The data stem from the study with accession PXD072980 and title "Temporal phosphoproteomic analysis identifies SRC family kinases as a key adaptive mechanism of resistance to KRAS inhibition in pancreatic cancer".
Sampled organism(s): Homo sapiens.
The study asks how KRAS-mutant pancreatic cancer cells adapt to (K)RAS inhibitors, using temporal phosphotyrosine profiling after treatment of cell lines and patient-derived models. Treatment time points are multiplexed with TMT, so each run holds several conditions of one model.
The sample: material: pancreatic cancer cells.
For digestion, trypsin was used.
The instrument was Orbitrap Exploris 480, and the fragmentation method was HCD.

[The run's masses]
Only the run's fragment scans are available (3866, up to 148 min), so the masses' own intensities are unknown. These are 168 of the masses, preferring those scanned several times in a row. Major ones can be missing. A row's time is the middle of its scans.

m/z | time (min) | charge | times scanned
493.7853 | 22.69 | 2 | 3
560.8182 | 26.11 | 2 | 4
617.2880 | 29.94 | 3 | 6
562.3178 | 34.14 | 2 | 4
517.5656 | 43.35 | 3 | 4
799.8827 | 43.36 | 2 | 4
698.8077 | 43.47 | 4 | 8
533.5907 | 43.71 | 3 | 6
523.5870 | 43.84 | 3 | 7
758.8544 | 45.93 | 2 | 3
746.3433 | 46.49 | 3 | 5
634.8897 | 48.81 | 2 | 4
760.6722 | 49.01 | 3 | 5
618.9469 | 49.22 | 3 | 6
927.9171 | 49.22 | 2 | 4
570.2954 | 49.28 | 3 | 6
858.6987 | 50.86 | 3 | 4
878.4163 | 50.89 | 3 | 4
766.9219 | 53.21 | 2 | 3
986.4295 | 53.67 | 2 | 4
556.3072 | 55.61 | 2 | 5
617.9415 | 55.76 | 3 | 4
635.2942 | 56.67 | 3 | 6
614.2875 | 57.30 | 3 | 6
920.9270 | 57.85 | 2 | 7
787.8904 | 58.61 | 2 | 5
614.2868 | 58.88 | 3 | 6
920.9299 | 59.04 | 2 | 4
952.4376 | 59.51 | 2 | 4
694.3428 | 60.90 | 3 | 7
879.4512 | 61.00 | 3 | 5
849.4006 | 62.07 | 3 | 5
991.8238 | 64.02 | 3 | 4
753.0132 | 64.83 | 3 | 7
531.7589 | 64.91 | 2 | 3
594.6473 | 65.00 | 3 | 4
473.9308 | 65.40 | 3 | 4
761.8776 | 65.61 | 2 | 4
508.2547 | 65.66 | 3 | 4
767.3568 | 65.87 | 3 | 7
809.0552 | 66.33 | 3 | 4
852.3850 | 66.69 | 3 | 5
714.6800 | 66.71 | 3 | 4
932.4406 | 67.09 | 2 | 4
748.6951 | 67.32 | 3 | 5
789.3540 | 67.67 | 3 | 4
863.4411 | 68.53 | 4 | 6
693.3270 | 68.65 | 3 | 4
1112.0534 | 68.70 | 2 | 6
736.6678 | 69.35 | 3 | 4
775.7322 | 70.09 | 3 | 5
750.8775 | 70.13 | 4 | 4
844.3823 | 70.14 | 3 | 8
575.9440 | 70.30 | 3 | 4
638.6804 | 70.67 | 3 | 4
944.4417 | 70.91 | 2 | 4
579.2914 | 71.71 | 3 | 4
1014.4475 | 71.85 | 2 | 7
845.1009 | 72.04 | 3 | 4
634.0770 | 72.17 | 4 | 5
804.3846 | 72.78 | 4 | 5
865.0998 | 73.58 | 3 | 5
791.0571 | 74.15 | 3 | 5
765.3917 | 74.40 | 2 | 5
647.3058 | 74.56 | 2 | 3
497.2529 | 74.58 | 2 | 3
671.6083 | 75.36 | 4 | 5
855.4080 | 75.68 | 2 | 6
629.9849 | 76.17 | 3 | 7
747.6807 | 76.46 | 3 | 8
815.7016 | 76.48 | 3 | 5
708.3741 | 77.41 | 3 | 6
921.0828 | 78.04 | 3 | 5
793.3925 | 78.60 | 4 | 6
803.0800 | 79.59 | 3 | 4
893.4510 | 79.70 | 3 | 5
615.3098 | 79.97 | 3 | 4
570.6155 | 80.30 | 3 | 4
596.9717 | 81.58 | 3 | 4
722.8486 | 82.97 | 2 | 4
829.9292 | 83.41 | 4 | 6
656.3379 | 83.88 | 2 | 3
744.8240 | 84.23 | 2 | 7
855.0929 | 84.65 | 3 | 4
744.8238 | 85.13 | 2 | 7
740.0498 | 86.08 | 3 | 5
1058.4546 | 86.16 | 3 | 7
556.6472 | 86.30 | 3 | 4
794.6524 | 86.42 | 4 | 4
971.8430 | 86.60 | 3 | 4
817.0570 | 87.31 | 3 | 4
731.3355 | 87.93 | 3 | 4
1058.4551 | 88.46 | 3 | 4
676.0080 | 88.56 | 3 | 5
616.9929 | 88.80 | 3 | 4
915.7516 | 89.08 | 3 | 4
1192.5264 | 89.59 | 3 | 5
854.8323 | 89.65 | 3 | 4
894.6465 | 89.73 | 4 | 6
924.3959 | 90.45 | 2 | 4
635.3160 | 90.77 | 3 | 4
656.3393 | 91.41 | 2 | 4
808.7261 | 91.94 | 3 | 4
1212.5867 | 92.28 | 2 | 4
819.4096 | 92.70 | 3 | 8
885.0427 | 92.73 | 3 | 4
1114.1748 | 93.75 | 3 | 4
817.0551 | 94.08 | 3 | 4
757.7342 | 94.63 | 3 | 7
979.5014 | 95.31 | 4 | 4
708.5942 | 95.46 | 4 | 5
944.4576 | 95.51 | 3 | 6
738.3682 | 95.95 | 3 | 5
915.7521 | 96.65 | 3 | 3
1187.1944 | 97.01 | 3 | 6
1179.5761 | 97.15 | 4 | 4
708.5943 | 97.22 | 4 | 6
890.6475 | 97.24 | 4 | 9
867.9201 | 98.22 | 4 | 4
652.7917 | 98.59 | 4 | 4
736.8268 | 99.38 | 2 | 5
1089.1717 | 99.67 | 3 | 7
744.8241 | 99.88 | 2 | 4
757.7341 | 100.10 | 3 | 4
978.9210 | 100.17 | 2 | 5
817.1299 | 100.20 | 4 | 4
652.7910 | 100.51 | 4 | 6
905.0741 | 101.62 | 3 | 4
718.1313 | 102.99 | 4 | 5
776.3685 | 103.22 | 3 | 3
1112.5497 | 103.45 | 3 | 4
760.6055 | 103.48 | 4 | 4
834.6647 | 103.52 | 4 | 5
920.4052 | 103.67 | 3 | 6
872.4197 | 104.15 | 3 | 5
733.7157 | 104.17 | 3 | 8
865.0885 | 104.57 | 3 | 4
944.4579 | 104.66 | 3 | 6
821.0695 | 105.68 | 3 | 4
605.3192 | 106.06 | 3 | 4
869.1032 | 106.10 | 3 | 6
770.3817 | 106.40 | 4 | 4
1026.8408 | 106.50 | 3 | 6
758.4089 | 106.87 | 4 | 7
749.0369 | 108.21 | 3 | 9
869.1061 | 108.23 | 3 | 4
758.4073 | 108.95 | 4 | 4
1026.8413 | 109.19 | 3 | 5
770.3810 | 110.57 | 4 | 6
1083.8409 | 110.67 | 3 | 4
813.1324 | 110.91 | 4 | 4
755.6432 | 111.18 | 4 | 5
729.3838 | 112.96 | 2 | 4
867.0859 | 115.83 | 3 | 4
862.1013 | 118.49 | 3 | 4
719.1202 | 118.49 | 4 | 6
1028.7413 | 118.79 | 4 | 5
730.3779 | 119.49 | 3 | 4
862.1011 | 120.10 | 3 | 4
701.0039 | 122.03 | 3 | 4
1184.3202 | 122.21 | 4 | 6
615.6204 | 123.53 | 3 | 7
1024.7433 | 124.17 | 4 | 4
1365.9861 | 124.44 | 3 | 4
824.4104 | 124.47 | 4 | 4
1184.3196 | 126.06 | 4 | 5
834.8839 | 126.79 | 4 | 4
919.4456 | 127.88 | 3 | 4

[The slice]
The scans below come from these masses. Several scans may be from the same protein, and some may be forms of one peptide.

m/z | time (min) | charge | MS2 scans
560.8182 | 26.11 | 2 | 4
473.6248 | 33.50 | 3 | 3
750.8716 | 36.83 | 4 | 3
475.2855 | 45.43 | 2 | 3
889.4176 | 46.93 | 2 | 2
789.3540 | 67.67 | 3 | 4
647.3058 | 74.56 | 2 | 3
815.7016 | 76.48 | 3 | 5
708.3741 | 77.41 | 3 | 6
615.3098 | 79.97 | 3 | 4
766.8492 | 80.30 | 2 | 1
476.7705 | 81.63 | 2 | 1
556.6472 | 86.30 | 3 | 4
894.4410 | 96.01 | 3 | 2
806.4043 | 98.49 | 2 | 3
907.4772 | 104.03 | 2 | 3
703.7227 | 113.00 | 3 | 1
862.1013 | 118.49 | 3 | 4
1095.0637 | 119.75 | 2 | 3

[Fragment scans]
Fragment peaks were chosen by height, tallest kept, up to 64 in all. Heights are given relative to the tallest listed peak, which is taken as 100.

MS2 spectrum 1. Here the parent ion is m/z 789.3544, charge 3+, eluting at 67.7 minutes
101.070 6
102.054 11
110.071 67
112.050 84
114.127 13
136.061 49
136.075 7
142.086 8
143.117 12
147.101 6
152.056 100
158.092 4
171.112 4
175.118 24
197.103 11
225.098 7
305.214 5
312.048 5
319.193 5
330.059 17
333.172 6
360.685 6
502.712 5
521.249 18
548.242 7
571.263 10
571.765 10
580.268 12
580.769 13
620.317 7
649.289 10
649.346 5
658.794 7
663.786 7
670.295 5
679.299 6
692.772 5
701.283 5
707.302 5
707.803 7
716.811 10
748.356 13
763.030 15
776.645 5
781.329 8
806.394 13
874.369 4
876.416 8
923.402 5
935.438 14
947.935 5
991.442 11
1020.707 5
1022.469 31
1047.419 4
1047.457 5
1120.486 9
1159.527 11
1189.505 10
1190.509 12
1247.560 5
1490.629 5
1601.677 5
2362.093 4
Best match: (tmtpro)-Y(ph)TVQDESHSEWVSC(cam)VR, near certain
From: Small ribosomal subunit protein RACK1 (RACK1, P63244)
Interpreted peaks: imm Q = 101.07 | imm E = 102.05 | imm H = 110.07 | imm Y = 136.08 | y_1-NH3 = 158.09 | y_1 = 175.12 | internal SH-CO = 197.10 | internal SH = 225.10 | tag ion = 305.21 | y_4 = 521.25 | b_1 = 548.24 | y_9-H2O++ = 571.26 | y_9-H2O++ iso1 = 571.77 | y_9++ = 580.27 | y_9++ iso1 = 580.77 | y_5 = 620.32 | b_2 = 649.29 | b_8-H2O++ = 663.79 | y_11-H2O++ = 679.30 | b_9-H2O++ = 707.30 | b_9-H2O++ iso1 = 707.80 | b_3 = 748.36 | y_6 = 806.39 | b_4 = 876.42 | b_12++ = 923.40 | y_7 = 935.44 | b_5 = 991.44 | y_8 = 1022.47 | b_6 = 1120.49 | y_9 = 1159.53 | b_7-H2O = 1189.51 | b_7-H2O iso1 = 1190.51 | y_12 = 1490.63

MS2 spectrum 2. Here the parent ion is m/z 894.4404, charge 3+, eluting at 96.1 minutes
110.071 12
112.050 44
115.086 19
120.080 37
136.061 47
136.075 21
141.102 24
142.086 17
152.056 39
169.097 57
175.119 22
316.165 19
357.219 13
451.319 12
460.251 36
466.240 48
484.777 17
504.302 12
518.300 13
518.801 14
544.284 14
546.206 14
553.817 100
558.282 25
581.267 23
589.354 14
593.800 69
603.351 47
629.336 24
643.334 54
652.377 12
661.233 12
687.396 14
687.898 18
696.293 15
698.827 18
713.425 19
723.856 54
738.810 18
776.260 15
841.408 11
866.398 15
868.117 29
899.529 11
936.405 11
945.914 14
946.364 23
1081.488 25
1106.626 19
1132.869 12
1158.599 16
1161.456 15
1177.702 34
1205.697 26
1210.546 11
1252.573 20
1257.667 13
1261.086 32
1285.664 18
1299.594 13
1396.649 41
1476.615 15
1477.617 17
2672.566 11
Best match: (tmtpro)-QRPY(ph)SVAVPAFSQGLDDYGAR, very likely; or (tmtpro)-QRPYSVAVPAFSQGLDDY(ph)GAR, long shot
The fragments leave the site open.
From: BAR/IMD domain-containing adapter protein 2 (BAIAP2, Q9UQB8)
Interpreted peaks (first sequence): imm F = 120.08 | imm Y = 136.08 | y_1 = 175.12 | internal PAF = 316.17 | y_4 = 466.24 | b_6++ = 558.28 | y_5 = 581.27 | b_7++ = 593.80 | b_8++ = 643.33 | y_6 = 696.29 | y_13++ = 698.83 | y_8 = 866.40 | y_10 = 1081.49 | y_11-H2O = 1210.55 | a_8 = 1257.67 | b_8 = 1285.66 | y_12 = 1299.59 | y_13 = 1396.65

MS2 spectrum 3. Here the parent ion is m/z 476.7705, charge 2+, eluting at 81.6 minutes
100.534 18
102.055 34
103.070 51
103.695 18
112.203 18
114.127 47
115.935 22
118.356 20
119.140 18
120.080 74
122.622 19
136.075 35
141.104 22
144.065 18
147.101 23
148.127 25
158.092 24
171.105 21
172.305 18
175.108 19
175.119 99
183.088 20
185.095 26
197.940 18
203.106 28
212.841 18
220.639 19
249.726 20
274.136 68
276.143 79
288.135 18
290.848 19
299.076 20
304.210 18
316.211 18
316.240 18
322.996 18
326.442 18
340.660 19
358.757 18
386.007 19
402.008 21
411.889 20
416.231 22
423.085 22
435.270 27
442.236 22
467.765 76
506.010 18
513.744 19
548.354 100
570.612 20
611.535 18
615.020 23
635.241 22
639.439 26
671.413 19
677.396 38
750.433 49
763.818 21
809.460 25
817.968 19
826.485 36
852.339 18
Best match: unknown

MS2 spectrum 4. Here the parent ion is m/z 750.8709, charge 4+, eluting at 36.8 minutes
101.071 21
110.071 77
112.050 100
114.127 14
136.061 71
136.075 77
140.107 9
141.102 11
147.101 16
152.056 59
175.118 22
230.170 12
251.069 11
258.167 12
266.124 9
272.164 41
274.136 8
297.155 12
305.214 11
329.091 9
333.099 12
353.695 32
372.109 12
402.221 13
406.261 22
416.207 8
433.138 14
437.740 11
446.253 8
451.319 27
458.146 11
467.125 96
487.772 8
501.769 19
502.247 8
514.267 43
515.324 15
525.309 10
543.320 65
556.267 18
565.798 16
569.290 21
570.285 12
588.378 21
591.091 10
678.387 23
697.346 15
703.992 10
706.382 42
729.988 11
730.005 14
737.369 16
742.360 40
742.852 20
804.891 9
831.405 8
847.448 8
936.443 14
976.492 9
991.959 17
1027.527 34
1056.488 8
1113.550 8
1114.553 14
Best match: (tmtpro)-THYPAQQGEYQTHQPVY(ph)HK(tmtpro), near certain
From: BAG family molecular chaperone regulator 3 (BAG3, O95817)
Interpreted peaks: imm Q = 101.07 | imm H = 110.07 | imm Y = 136.08 | internal HQ = 266.12 | b_2++ = 272.16 | internal PAQ = 297.16 | tag ion = 305.21 | b_3++ = 353.70 | b_4++ = 402.22 | b_1 = 406.26 | y_3++ = 416.21 | b_5++ = 437.74 | y_1 = 451.32 | b_6++ = 501.77 | y_5++ = 514.27 | a_2 = 515.32 | b_2-H2O = 525.31 | b_2 = 543.32 | b_7++ = 565.80 | y_2 = 588.38 | a_3 = 678.39 | y_8++ = 697.35 | b_3 = 706.38 | y_3 = 831.41 | y_5 = 1027.53

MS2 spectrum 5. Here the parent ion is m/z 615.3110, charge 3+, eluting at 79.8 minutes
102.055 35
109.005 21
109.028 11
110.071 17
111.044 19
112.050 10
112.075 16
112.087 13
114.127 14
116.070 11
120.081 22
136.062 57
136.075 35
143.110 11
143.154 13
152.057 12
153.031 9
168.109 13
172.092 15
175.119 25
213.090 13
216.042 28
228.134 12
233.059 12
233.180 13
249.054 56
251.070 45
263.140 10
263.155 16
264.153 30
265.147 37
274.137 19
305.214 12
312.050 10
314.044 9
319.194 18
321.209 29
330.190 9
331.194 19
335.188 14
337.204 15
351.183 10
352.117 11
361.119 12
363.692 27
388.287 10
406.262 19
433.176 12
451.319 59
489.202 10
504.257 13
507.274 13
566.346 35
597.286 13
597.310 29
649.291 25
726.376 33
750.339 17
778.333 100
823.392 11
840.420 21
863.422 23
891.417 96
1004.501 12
Best match: (tmtpro)-TY(ph)ELLNC(cam)DK(tmtpro), near certain
From: Ribosomal RNA small subunit methyltransferase NEP1 (EMG1, Q92979)
Interpreted peaks: imm E = 102.06 | imm Y = 136.08 | imm Y(ph) = 216.04 | tag ion = 305.21 | y_3++ = 363.69 | b_1 = 406.26 | y_1 = 451.32 | y_2 = 566.35 | b_2 = 649.29 | y_3 = 726.38 | a_3 = 750.34 | b_3 = 778.33 | y_4-NH3 = 823.39 | y_4 = 840.42 | a_4 = 863.42 | b_4 = 891.42 | b_5 = 1004.50

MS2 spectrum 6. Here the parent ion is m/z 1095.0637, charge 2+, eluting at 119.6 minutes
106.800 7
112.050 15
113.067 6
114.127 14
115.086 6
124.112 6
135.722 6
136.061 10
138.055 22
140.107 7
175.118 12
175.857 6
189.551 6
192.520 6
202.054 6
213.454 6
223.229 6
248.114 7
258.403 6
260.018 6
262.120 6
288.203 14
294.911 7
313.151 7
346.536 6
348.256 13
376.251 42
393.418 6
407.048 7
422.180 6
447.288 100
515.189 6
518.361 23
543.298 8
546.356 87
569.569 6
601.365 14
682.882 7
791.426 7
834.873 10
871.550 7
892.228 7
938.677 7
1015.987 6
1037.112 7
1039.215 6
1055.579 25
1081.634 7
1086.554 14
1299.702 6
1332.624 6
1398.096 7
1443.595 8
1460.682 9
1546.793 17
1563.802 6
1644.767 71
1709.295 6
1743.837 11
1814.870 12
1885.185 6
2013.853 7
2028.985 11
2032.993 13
Best match: (tmtpro)-AAVPS(ph)GASTGIYEALELR, toss-up; or (tmtpro)-AAVPSGASTGIY(ph)EALELR, long shot; or (tmtpro)-AAVPSGAS(ph)TGIYEALELR, long shot; or (tmtpro)-AAVPSGAST(ph)GIYEALELR, long shot
The fragments leave the site open.
From: Alpha-enolase (ENO1, P06733) (or a close relative)
Interpreted peaks (first sequence): y_1 = 175.12 | y_2 = 288.20 | a_1 = 348.26 | b_1 = 376.25 | b_2 = 447.29 | a_3 = 518.36 | b_3 = 546.36 | y_5 = 601.37 | prec-NH3++ = 1086.55

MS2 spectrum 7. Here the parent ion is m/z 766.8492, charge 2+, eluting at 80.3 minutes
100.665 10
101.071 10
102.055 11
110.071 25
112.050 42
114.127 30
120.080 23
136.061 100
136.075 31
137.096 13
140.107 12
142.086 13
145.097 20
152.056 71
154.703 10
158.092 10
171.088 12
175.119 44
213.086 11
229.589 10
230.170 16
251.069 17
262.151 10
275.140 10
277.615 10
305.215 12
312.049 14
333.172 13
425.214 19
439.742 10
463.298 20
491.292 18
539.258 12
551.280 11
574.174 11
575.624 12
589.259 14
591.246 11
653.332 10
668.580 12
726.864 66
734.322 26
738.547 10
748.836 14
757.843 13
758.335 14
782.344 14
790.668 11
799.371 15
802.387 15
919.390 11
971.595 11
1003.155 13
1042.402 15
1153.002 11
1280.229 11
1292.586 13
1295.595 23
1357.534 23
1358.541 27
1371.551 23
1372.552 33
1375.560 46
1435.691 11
Best match: (tmtpro)-WY(ph)PYNYSR, near certain
From: RNA/RNP complex-1-interacting phosphatase (DUSP11, O75319)
Interpreted peaks: imm Y = 136.08 | y_1-NH3 = 158.09 | y_1 = 175.12 | y_2 = 262.15 | tag ion = 305.22 | y_3 = 425.21 | a_1 = 463.30 | b_1 = 491.29 | y_4 = 539.26 | b_2 = 734.32 | prec-H2O++ = 757.84 | prec-NH3++ = 758.34 | y_6-NH3 = 782.34 | y_6 = 799.37 | y_7 = 1042.40

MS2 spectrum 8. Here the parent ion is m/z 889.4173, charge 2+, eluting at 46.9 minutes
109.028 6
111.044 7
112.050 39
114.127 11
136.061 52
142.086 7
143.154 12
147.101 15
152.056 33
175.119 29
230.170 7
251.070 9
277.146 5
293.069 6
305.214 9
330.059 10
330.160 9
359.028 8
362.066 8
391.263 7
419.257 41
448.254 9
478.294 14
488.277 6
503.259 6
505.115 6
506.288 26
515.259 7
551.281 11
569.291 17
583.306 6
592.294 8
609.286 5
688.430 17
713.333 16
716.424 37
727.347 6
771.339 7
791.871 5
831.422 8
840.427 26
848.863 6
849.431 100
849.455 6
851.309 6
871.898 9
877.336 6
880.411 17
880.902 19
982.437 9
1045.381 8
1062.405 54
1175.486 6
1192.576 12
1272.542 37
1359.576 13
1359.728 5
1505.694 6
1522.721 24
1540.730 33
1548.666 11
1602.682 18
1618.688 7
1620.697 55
Best match: (tmtpro)-NSPLPNC(cam)TY(ph)ATR, near certain
From: Tight junction-associated protein 1 (TJAP1, Q5JTD0)
Interpreted peaks: y_1 = 175.12 | tag ion = 305.21 | a_1 = 391.26 | b_1 = 419.26 | a_2 = 478.29 | b_2-H2O = 488.28 | internal C(cam)TY(ph) = 505.12 | b_2 = 506.29 | a_4 = 688.43 | b_4 = 716.42 | prec-H3PO4++ = 840.43 | y_6 = 851.31 | prec-H2O++ = 880.41 | prec-NH3++ = 880.90 | y_8-NH3 = 1045.38 | y_8 = 1062.41 | y_9 = 1175.49 | y_10 = 1272.54 | y_11 = 1359.58

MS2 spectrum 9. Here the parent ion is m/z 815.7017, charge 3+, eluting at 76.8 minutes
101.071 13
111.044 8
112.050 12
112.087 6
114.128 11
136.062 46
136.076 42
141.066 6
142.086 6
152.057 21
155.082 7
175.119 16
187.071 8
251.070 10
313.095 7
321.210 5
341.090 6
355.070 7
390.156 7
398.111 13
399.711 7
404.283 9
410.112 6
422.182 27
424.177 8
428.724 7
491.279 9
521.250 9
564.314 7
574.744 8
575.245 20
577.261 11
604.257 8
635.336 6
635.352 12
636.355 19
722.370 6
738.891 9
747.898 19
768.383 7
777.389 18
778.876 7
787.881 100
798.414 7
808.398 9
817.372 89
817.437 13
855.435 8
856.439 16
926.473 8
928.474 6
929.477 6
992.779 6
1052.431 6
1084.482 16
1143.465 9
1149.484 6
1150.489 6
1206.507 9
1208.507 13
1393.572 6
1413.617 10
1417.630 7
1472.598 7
Best match: (tmtpro)-VC(cam)AYGAQGEGPY(ph)SSLVSC(cam)R, near certain
From: Integrin beta-4 (ITGB4, P16144)
Interpreted peaks: imm Q = 101.07 | imm R-NH3 = 112.09 | imm Y = 136.08 | y_1 = 175.12 | b_1 = 404.28 | y_3 = 422.18 | y_4 = 521.25 | b_2 = 564.31 | y_9++ = 574.74 | y_16+++ = 604.26 | b_3 = 635.35 | b_4 = 798.41 | y_7 = 808.40 | b_5 = 855.44 | b_6 = 926.47

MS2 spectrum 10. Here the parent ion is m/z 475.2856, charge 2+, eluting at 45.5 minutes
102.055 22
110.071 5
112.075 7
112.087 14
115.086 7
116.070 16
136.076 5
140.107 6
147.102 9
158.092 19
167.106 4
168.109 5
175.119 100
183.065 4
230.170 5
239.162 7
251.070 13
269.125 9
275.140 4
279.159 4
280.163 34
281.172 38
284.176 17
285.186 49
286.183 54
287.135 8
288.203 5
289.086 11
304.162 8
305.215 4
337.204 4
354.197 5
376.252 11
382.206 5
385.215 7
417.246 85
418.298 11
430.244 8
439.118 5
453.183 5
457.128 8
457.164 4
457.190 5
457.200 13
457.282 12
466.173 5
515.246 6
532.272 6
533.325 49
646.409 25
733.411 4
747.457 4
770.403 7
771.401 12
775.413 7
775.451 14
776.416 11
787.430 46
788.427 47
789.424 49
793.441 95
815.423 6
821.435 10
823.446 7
Best match: (ac)-AAAAATK(tmtpro), long shot
From: UL16-binding protein 2 (ULBP2, Q9BZM5), if the peptide is right
Interpreted peaks: tag ion = 305.22 | y_5-H2O = 747.46

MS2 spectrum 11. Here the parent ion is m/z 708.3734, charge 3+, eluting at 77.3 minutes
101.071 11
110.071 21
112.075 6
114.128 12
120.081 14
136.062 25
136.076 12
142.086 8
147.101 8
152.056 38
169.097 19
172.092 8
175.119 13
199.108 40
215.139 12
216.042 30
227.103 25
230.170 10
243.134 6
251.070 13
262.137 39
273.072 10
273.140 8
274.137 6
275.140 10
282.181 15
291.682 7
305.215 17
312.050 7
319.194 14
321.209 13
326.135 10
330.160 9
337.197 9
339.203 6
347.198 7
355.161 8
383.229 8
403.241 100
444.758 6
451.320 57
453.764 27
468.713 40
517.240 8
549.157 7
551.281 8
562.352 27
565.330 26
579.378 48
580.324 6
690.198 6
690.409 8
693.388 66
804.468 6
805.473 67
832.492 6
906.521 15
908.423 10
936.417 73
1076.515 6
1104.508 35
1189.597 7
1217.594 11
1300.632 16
Best match: (tmtpro)-PYQY(ph)PALTPEQK(tmtpro), near certain
From: Fructose-bisphosphate aldolase A (ALDOA, P04075)
Interpreted peaks: imm Q = 101.07 | imm Y = 136.08 | internal PA = 169.10 | internal TP = 199.11 | internal LT = 215.14 | imm Y(ph) = 216.04 | internal PE = 227.10 | internal PAL = 282.18 | tag ion = 305.22 | internal PEQ = 355.16 | internal PALT = 383.23 | y_4++ = 403.24 | y_5-H2O++ = 444.76 | y_1 = 451.32 | y_5++ = 453.76 | y_2-NH3 = 562.35 | b_2 = 565.33 | y_2 = 579.38 | y_3-H2O = 690.41 | b_3 = 693.39 | y_4 = 805.47 | y_5 = 906.52 | a_4 = 908.42 | b_4 = 936.42 | a_6 = 1076.52 | b_6 = 1104.51 | a_7 = 1189.60 | b_7 = 1217.59 | b_8-H2O = 1300.63

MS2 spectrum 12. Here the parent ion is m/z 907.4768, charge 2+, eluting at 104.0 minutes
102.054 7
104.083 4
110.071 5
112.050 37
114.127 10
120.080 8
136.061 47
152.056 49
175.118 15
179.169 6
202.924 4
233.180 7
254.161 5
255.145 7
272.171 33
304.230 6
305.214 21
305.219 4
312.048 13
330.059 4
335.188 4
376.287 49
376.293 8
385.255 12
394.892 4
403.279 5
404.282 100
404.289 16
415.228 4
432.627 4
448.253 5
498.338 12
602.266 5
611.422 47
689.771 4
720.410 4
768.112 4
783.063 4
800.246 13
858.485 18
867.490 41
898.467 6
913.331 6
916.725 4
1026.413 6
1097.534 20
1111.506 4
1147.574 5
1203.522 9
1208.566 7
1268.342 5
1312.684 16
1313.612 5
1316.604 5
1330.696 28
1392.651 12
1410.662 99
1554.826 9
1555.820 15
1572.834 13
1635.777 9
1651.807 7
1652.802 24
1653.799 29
Best match: (tmtpro)-VPSEGAY(ph)DIILPR, near certain
From: G-protein coupled receptor family C group 5 member C (GPRC5C, Q9NQ84)
Interpreted peaks: imm E = 102.05 | y_1 = 175.12 | y_2-H2O = 254.16 | y_2-NH3 = 255.15 | y_2 = 272.17 | tag ion = 305.21 | a_1 = 376.29 | y_3 = 385.26 | b_1 = 404.28 | y_4 = 498.34 | y_5 = 611.42 | prec-H3PO4++ = 858.49 | prec-H2O++ = 898.47 | y_9 = 1097.53 | b_8 = 1203.52 | y_10-H2O = 1208.57 | y_11 = 1313.61 | b_9 = 1316.60 | y_12-H2O = 1392.65 | y_12 = 1410.66

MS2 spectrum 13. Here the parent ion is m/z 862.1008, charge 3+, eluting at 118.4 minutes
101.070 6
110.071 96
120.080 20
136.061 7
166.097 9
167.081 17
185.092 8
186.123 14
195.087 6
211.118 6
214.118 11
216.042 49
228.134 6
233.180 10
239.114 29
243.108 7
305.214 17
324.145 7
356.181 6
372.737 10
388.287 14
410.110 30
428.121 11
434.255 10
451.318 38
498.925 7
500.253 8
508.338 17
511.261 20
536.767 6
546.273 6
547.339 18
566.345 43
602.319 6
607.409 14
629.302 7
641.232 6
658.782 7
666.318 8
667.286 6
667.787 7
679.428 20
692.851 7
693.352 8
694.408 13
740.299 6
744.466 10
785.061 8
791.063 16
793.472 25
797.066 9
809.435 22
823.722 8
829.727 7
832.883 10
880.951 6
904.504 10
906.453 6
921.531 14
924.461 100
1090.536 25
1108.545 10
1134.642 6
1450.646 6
Best match: (tmtpro)-ELFDDPSY(ph)VNVQNLDK(tmtpro), near certain
From: SHC-transforming protein 1 (SHC1, P29353)
Interpreted peaks: imm Q = 101.07 | imm F = 120.08 | imm Y(ph) = 216.04 | tag ion = 305.21 | internal PSY(ph)-H2O = 410.11 | internal PSY(ph) = 428.12 | b_1 = 434.26 | y_1 = 451.32 | b_2 = 547.34 | y_2 = 566.35 | internal PSY(ph)VN = 641.23 | y_3 = 679.43 | b_3 = 694.41 | internal PSY(ph)VNV = 740.30 | y_4 = 793.47 | b_4 = 809.44 | y_5-NH3 = 904.50 | b_5-H2O = 906.45 | y_5 = 921.53 | b_5 = 924.46 | b_7-H2O = 1090.54 | b_7 = 1108.55 | y_7 = 1134.64 | b_9 = 1450.65

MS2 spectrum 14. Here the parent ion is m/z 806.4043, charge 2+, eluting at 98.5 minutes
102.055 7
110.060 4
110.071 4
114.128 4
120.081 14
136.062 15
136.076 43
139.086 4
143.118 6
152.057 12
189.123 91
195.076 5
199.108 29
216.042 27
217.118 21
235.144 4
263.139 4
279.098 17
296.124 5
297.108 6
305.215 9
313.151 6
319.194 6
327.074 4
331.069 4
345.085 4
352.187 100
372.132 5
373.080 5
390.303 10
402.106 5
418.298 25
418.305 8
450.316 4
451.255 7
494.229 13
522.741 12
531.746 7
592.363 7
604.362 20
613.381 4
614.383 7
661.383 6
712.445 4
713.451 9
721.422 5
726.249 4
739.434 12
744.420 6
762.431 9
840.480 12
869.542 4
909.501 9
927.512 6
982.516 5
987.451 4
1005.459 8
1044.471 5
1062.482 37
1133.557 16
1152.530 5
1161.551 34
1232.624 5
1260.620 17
Best match: (tmtpro)-IGEGTY(ph)GIVYR, very likely
From: Cyclin-dependent kinase 10 (CDK10, Q15131)
Interpreted peaks: imm E = 102.06 | imm Y = 136.08 | imm Y(ph) = 216.04 | tag ion = 305.22 | a_1 = 390.30 | internal GTY(ph) = 402.11 | b_1 = 418.30 | b_3 = 604.36 | b_4 = 661.38 | b_5-H2O = 744.42 | b_5 = 762.43 | b_6-H2O = 987.45 | b_6 = 1005.46 | b_7-H2O = 1044.47 | b_7 = 1062.48

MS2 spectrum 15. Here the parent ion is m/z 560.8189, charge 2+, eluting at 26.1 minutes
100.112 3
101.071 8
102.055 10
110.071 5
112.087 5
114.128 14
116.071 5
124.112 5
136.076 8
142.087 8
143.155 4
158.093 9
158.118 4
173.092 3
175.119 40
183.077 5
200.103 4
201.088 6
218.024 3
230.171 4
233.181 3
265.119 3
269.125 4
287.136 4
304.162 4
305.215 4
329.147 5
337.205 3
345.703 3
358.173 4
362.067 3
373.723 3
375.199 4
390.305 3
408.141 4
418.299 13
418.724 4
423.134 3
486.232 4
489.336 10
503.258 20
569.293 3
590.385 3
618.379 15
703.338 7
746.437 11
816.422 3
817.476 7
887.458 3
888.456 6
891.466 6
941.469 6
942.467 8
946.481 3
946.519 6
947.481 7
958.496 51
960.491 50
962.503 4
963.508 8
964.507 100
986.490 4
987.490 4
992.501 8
Best match: (tmtpro)-LAEQAER, very likely
From: 14-3-3 protein zeta/delta (YWHAZ, P63104) (or a close relative)
Interpreted peaks: imm Q = 101.07 | imm E = 102.06 | imm R-NH3 = 112.09 | y_1-NH3 = 158.09 | y_1 = 175.12 | y_2-NH3 = 287.14 | y_2 = 304.16 | tag ion = 305.22 | internal AEQ = 329.15 | y_3-NH3 = 358.17 | y_3 = 375.20 | a_1 = 390.31 | b_1 = 418.30 | y_4-NH3 = 486.23 | b_2 = 489.34 | y_4 = 503.26 | a_3 = 590.39 | b_3 = 618.38 | y_6 = 703.34 | b_4 = 746.44 | b_5 = 817.48 | b_6 = 946.52

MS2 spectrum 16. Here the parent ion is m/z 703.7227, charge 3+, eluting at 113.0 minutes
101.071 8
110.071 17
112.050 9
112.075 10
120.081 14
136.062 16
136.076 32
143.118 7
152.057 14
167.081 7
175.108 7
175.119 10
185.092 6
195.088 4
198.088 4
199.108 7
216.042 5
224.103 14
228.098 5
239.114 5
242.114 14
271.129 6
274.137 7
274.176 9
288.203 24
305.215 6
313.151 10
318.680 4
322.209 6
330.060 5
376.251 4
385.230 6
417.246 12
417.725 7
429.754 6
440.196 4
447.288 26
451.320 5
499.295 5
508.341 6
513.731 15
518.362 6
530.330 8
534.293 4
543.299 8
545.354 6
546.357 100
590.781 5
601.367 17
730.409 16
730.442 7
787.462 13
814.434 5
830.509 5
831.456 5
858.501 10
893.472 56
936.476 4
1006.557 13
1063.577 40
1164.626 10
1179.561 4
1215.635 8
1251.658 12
Best match: (tmtpro)-AAVPSGASTGIYEALELR, near certain
From: Alpha-enolase (ENO1, P06733) (or a close relative)
Interpreted peaks: imm Y = 136.08 | internal PS-H2O = 167.08 | y_1 = 175.12 | internal PS = 185.09 | internal PSG-H2O = 224.10 | internal PSG = 242.11 | y_2 = 288.20 | tag ion = 305.22 | internal PSGA = 313.15 | b_1 = 376.25 | y_3 = 417.25 | b_2 = 447.29 | a_3 = 518.36 | y_4 = 530.33 | b_3 = 546.36 | y_5 = 601.37 | y_6 = 730.41 | b_5 = 730.44 | b_6 = 787.46 | a_7 = 830.51 | b_7 = 858.50 | y_7 = 893.47 | y_8 = 1006.56 | y_9 = 1063.58 | y_10 = 1164.63 | y_11 = 1251.66

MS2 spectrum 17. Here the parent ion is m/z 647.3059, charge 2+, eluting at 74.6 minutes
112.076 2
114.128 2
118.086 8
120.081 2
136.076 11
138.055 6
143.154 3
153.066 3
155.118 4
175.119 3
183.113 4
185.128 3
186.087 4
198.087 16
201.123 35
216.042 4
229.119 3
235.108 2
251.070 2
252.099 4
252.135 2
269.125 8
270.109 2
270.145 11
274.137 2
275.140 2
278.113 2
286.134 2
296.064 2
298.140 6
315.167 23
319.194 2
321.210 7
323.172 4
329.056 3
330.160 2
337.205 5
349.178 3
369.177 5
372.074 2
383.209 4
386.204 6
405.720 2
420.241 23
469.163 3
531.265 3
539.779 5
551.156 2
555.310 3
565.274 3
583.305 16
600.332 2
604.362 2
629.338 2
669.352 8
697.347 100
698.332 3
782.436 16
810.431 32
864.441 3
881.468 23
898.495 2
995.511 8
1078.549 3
Best match: (tmtpro)-DYNIANT(ph)V, near certain
From: E3 ubiquitin-protein ligase RNF13 (RNF13, O43567)
Interpreted peaks: y_1 = 118.09 | imm Y = 136.08 | internal IA = 185.13 | internal AN = 186.09 | y_2-H3PO4 = 201.12 | internal YN = 278.11 | internal NT(ph) = 296.06 | y_3-H3PO4 = 315.17 | y_4-H3PO4 = 386.20 | b_1 = 420.24 | a_2 = 555.31 | b_2 = 583.31 | a_3 = 669.35 | b_3 = 697.35 | a_4 = 782.44 | b_4 = 810.43 | b_5-NH3 = 864.44 | b_5 = 881.47 | b_6 = 995.51 | b_7-H3PO4 = 1078.55

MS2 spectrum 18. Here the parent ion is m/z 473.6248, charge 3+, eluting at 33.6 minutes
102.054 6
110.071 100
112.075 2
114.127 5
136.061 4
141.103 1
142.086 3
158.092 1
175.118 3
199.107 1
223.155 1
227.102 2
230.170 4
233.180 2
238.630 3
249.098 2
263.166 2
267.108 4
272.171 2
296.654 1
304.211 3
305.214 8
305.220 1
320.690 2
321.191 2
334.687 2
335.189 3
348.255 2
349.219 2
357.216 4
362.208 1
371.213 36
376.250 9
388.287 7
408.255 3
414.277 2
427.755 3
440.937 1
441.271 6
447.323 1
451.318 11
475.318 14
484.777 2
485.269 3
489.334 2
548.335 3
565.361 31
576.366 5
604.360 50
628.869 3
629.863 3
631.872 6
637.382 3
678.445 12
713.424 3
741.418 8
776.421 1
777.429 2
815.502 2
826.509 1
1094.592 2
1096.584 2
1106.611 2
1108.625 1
Best match: (tmtpro)-AVEHINK(tmtpro), very likely
From: Alpha-enolase (ENO1, P06733)
Interpreted peaks: imm E = 102.05 | imm H = 110.07 | internal EH-H2O = 249.10 | internal EH = 267.11 | tag ion = 305.21 | a_1 = 348.26 | b_4-H2O++ = 362.21 | b_4++ = 371.21 | b_1 = 376.25 | y_4++ = 408.26 | b_5++ = 427.76 | a_2 = 447.32 | y_1 = 451.32 | b_2 = 475.32 | b_6++ = 484.78 | y_2-NH3 = 548.34 | y_2 = 565.36 | a_3 = 576.37 | b_3 = 604.36 | y_3 = 678.45 | a_4 = 713.42 | b_4 = 741.42 | y_4 = 815.50

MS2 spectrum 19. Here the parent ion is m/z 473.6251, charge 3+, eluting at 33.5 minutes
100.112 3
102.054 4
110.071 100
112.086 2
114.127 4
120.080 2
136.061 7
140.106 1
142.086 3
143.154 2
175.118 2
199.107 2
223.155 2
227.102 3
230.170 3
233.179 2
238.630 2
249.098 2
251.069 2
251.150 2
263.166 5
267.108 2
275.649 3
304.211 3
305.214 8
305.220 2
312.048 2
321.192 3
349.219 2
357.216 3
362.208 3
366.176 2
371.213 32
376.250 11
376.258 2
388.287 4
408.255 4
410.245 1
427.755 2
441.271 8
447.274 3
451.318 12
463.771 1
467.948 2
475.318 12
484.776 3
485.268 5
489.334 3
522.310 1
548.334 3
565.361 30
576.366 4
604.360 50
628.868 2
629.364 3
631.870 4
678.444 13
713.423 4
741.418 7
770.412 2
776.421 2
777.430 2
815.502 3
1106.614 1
The same precursor as scan 18 and at about the same time. Recurring here: scan 18's b_4++, b_5++, b_6++, y_1, y_2, y_3, y_4 and y_4++.
Best match: (tmtpro)-AVEHINK(tmtpro), very likely
From: Alpha-enolase (ENO1, P06733)
Interpreted peaks: imm E = 102.05 | imm H = 110.07 | internal HI-CO = 223.16 | internal EH-H2O = 249.10 | internal HI = 251.15 | internal EH = 267.11 | tag ion = 305.21 | b_4-H2O++ = 362.21 | internal VEH = 366.18 | b_4++ = 371.21 | b_1 = 376.25 | y_4++ = 408.26 | b_5++ = 427.76 | y_1 = 451.32 | y_5-H2O++ = 463.77 | prec-NH3+++ = 467.95 | b_2 = 475.32 | b_6++ = 484.78 | y_6++ = 522.31 | y_2-NH3 = 548.33 | y_2 = 565.36 | a_3 = 576.37 | b_3 = 604.36 | y_3 = 678.44 | a_4 = 713.42 | b_4 = 741.42 | y_4 = 815.50

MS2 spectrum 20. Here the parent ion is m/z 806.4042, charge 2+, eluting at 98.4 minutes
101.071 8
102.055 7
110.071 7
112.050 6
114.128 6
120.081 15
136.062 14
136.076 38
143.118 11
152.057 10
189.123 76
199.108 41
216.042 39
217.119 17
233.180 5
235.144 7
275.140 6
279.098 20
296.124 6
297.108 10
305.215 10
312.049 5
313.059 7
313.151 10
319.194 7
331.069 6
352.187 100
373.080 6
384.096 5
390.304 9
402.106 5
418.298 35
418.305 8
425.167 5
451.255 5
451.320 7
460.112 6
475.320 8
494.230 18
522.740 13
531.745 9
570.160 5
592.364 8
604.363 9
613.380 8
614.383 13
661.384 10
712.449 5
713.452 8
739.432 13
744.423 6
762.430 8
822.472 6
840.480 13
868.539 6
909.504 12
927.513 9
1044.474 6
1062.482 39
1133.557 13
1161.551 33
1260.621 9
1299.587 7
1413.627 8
The same precursor as scan 14 and at about the same time. The peaks in common include that scan's b_1, b_3, b_4, b_5 and b_7.
Best match: (tmtpro)-IGEGTY(ph)GIVYR, very likely
From: Cyclin-dependent kinase 10 (CDK10, Q15131)
Interpreted peaks: imm E = 102.06 | imm Y = 136.08 | imm Y(ph) = 216.04 | tag ion = 305.22 | a_1 = 390.30 | b_1 = 418.30 | b_2 = 475.32 | b_3 = 604.36 | b_4 = 661.38 | b_5-H2O = 744.42 | b_5 = 762.43 | b_7-H2O = 1044.47 | b_7 = 1062.48

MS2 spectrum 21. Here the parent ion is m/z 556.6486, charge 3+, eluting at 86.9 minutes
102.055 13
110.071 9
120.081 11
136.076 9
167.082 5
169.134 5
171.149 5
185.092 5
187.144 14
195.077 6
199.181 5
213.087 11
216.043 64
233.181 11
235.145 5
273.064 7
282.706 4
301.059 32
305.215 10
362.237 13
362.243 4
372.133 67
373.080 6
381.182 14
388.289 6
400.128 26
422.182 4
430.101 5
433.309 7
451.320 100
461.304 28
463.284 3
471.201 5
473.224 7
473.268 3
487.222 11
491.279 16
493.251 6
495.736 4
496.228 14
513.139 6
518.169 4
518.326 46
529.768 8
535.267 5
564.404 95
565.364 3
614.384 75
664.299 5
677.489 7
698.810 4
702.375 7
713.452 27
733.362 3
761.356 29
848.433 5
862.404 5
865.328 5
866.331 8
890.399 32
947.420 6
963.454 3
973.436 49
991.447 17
Best match: (tmtpro)-GVGY(ph)ETILK(tmtpro), near certain
From: G-protein coupled receptor family C group 5 member C (GPRC5C, Q9NQ84)
Interpreted peaks: imm E = 102.06 | imm Y = 136.08 | imm Y(ph) = 216.04 | internal GY(ph)-CO = 273.06 | y_2++ = 282.71 | internal GY(ph) = 301.06 | tag ion = 305.22 | b_1 = 362.24 | internal Y(ph)E = 373.08 | internal VGY(ph) = 400.13 | internal GY(ph)E = 430.10 | a_2 = 433.31 | y_1 = 451.32 | b_2 = 461.30 | b_3 = 518.33 | y_2 = 564.40 | y_3 = 677.49 | a_4 = 733.36 | b_4 = 761.36 | a_5 = 862.40 | b_5 = 890.40 | a_6 = 963.45 | b_6-H2O = 973.44 | b_6 = 991.45

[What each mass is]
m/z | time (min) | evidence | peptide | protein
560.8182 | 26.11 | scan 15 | (tmtpro)-LAEQAER | YWHAZ (or a close relative)
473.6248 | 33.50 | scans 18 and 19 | (tmtpro)-AVEHINK(tmtpro) | ENO1
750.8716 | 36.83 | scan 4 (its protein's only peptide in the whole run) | (tmtpro)-THYPAQQGEYQTHQPVY(ph)HK(tmtpro) | BAG3 (rests on one peptide)
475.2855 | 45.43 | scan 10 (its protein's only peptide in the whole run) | (ac)-AAAAATK(tmtpro) (only a guess) | ULBP2, if the peptide is right (rests on one peptide)
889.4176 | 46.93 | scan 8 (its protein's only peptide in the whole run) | (tmtpro)-NSPLPNC(cam)TY(ph)ATR | TJAP1 (rests on one peptide)
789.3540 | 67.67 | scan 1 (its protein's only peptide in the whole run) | (tmtpro)-Y(ph)TVQDESHSEWVSC(cam)VR | RACK1 (rests on one peptide)
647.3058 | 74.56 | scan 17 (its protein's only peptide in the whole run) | (tmtpro)-DYNIANT(ph)V | RNF13 (rests on one peptide)
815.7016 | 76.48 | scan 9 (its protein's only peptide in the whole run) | (tmtpro)-VC(cam)AYGAQGEGPY(ph)SSLVSC(cam)R | ITGB4 (rests on one peptide)
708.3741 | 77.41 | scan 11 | (tmtpro)-PYQY(ph)PALTPEQK(tmtpro) | ALDOA
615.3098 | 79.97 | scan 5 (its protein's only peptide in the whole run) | (tmtpro)-TY(ph)ELLNC(cam)DK(tmtpro) | EMG1 (rests on one peptide)
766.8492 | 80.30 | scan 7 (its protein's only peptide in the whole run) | (tmtpro)-WY(ph)PYNYSR | DUSP11 (rests on one peptide)
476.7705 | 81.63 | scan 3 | unknown | -
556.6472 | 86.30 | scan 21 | (tmtpro)-GVGY(ph)ETILK(tmtpro) | GPRC5C
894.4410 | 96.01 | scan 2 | (tmtpro)-QRPY(ph)SVAVPAFSQGLDDYGAR (site uncertain) | BAIAP2
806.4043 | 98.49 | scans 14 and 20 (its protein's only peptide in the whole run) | (tmtpro)-IGEGTY(ph)GIVYR | CDK10 (rests on one peptide)
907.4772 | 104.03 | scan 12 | (tmtpro)-VPSEGAY(ph)DIILPR | GPRC5C
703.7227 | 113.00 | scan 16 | (tmtpro)-AAVPSGASTGIYEALELR | ENO1 (or a close relative)
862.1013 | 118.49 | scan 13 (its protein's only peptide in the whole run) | (tmtpro)-ELFDDPSY(ph)VNVQNLDK(tmtpro) | SHC1 (rests on one peptide)
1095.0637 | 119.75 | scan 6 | (tmtpro)-AAVPS(ph)GASTGIYEALELR (site uncertain) | ENO1 (or a close relative)

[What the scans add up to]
- Scans 6, 16, 18 and 19: 2 peptides of Alpha-enolase (ENO1, P06733). These scans cover residues 33-50 and 65-71 of its 434 residues. 1 of the peptides could also come from a close relative.
- Scans 12 and 21: 2 peptides of G-protein coupled receptor family C group 5 member C (GPRC5C, Q9NQ84). These scans cover residues 321-329 and 381-393 of its 441 residues.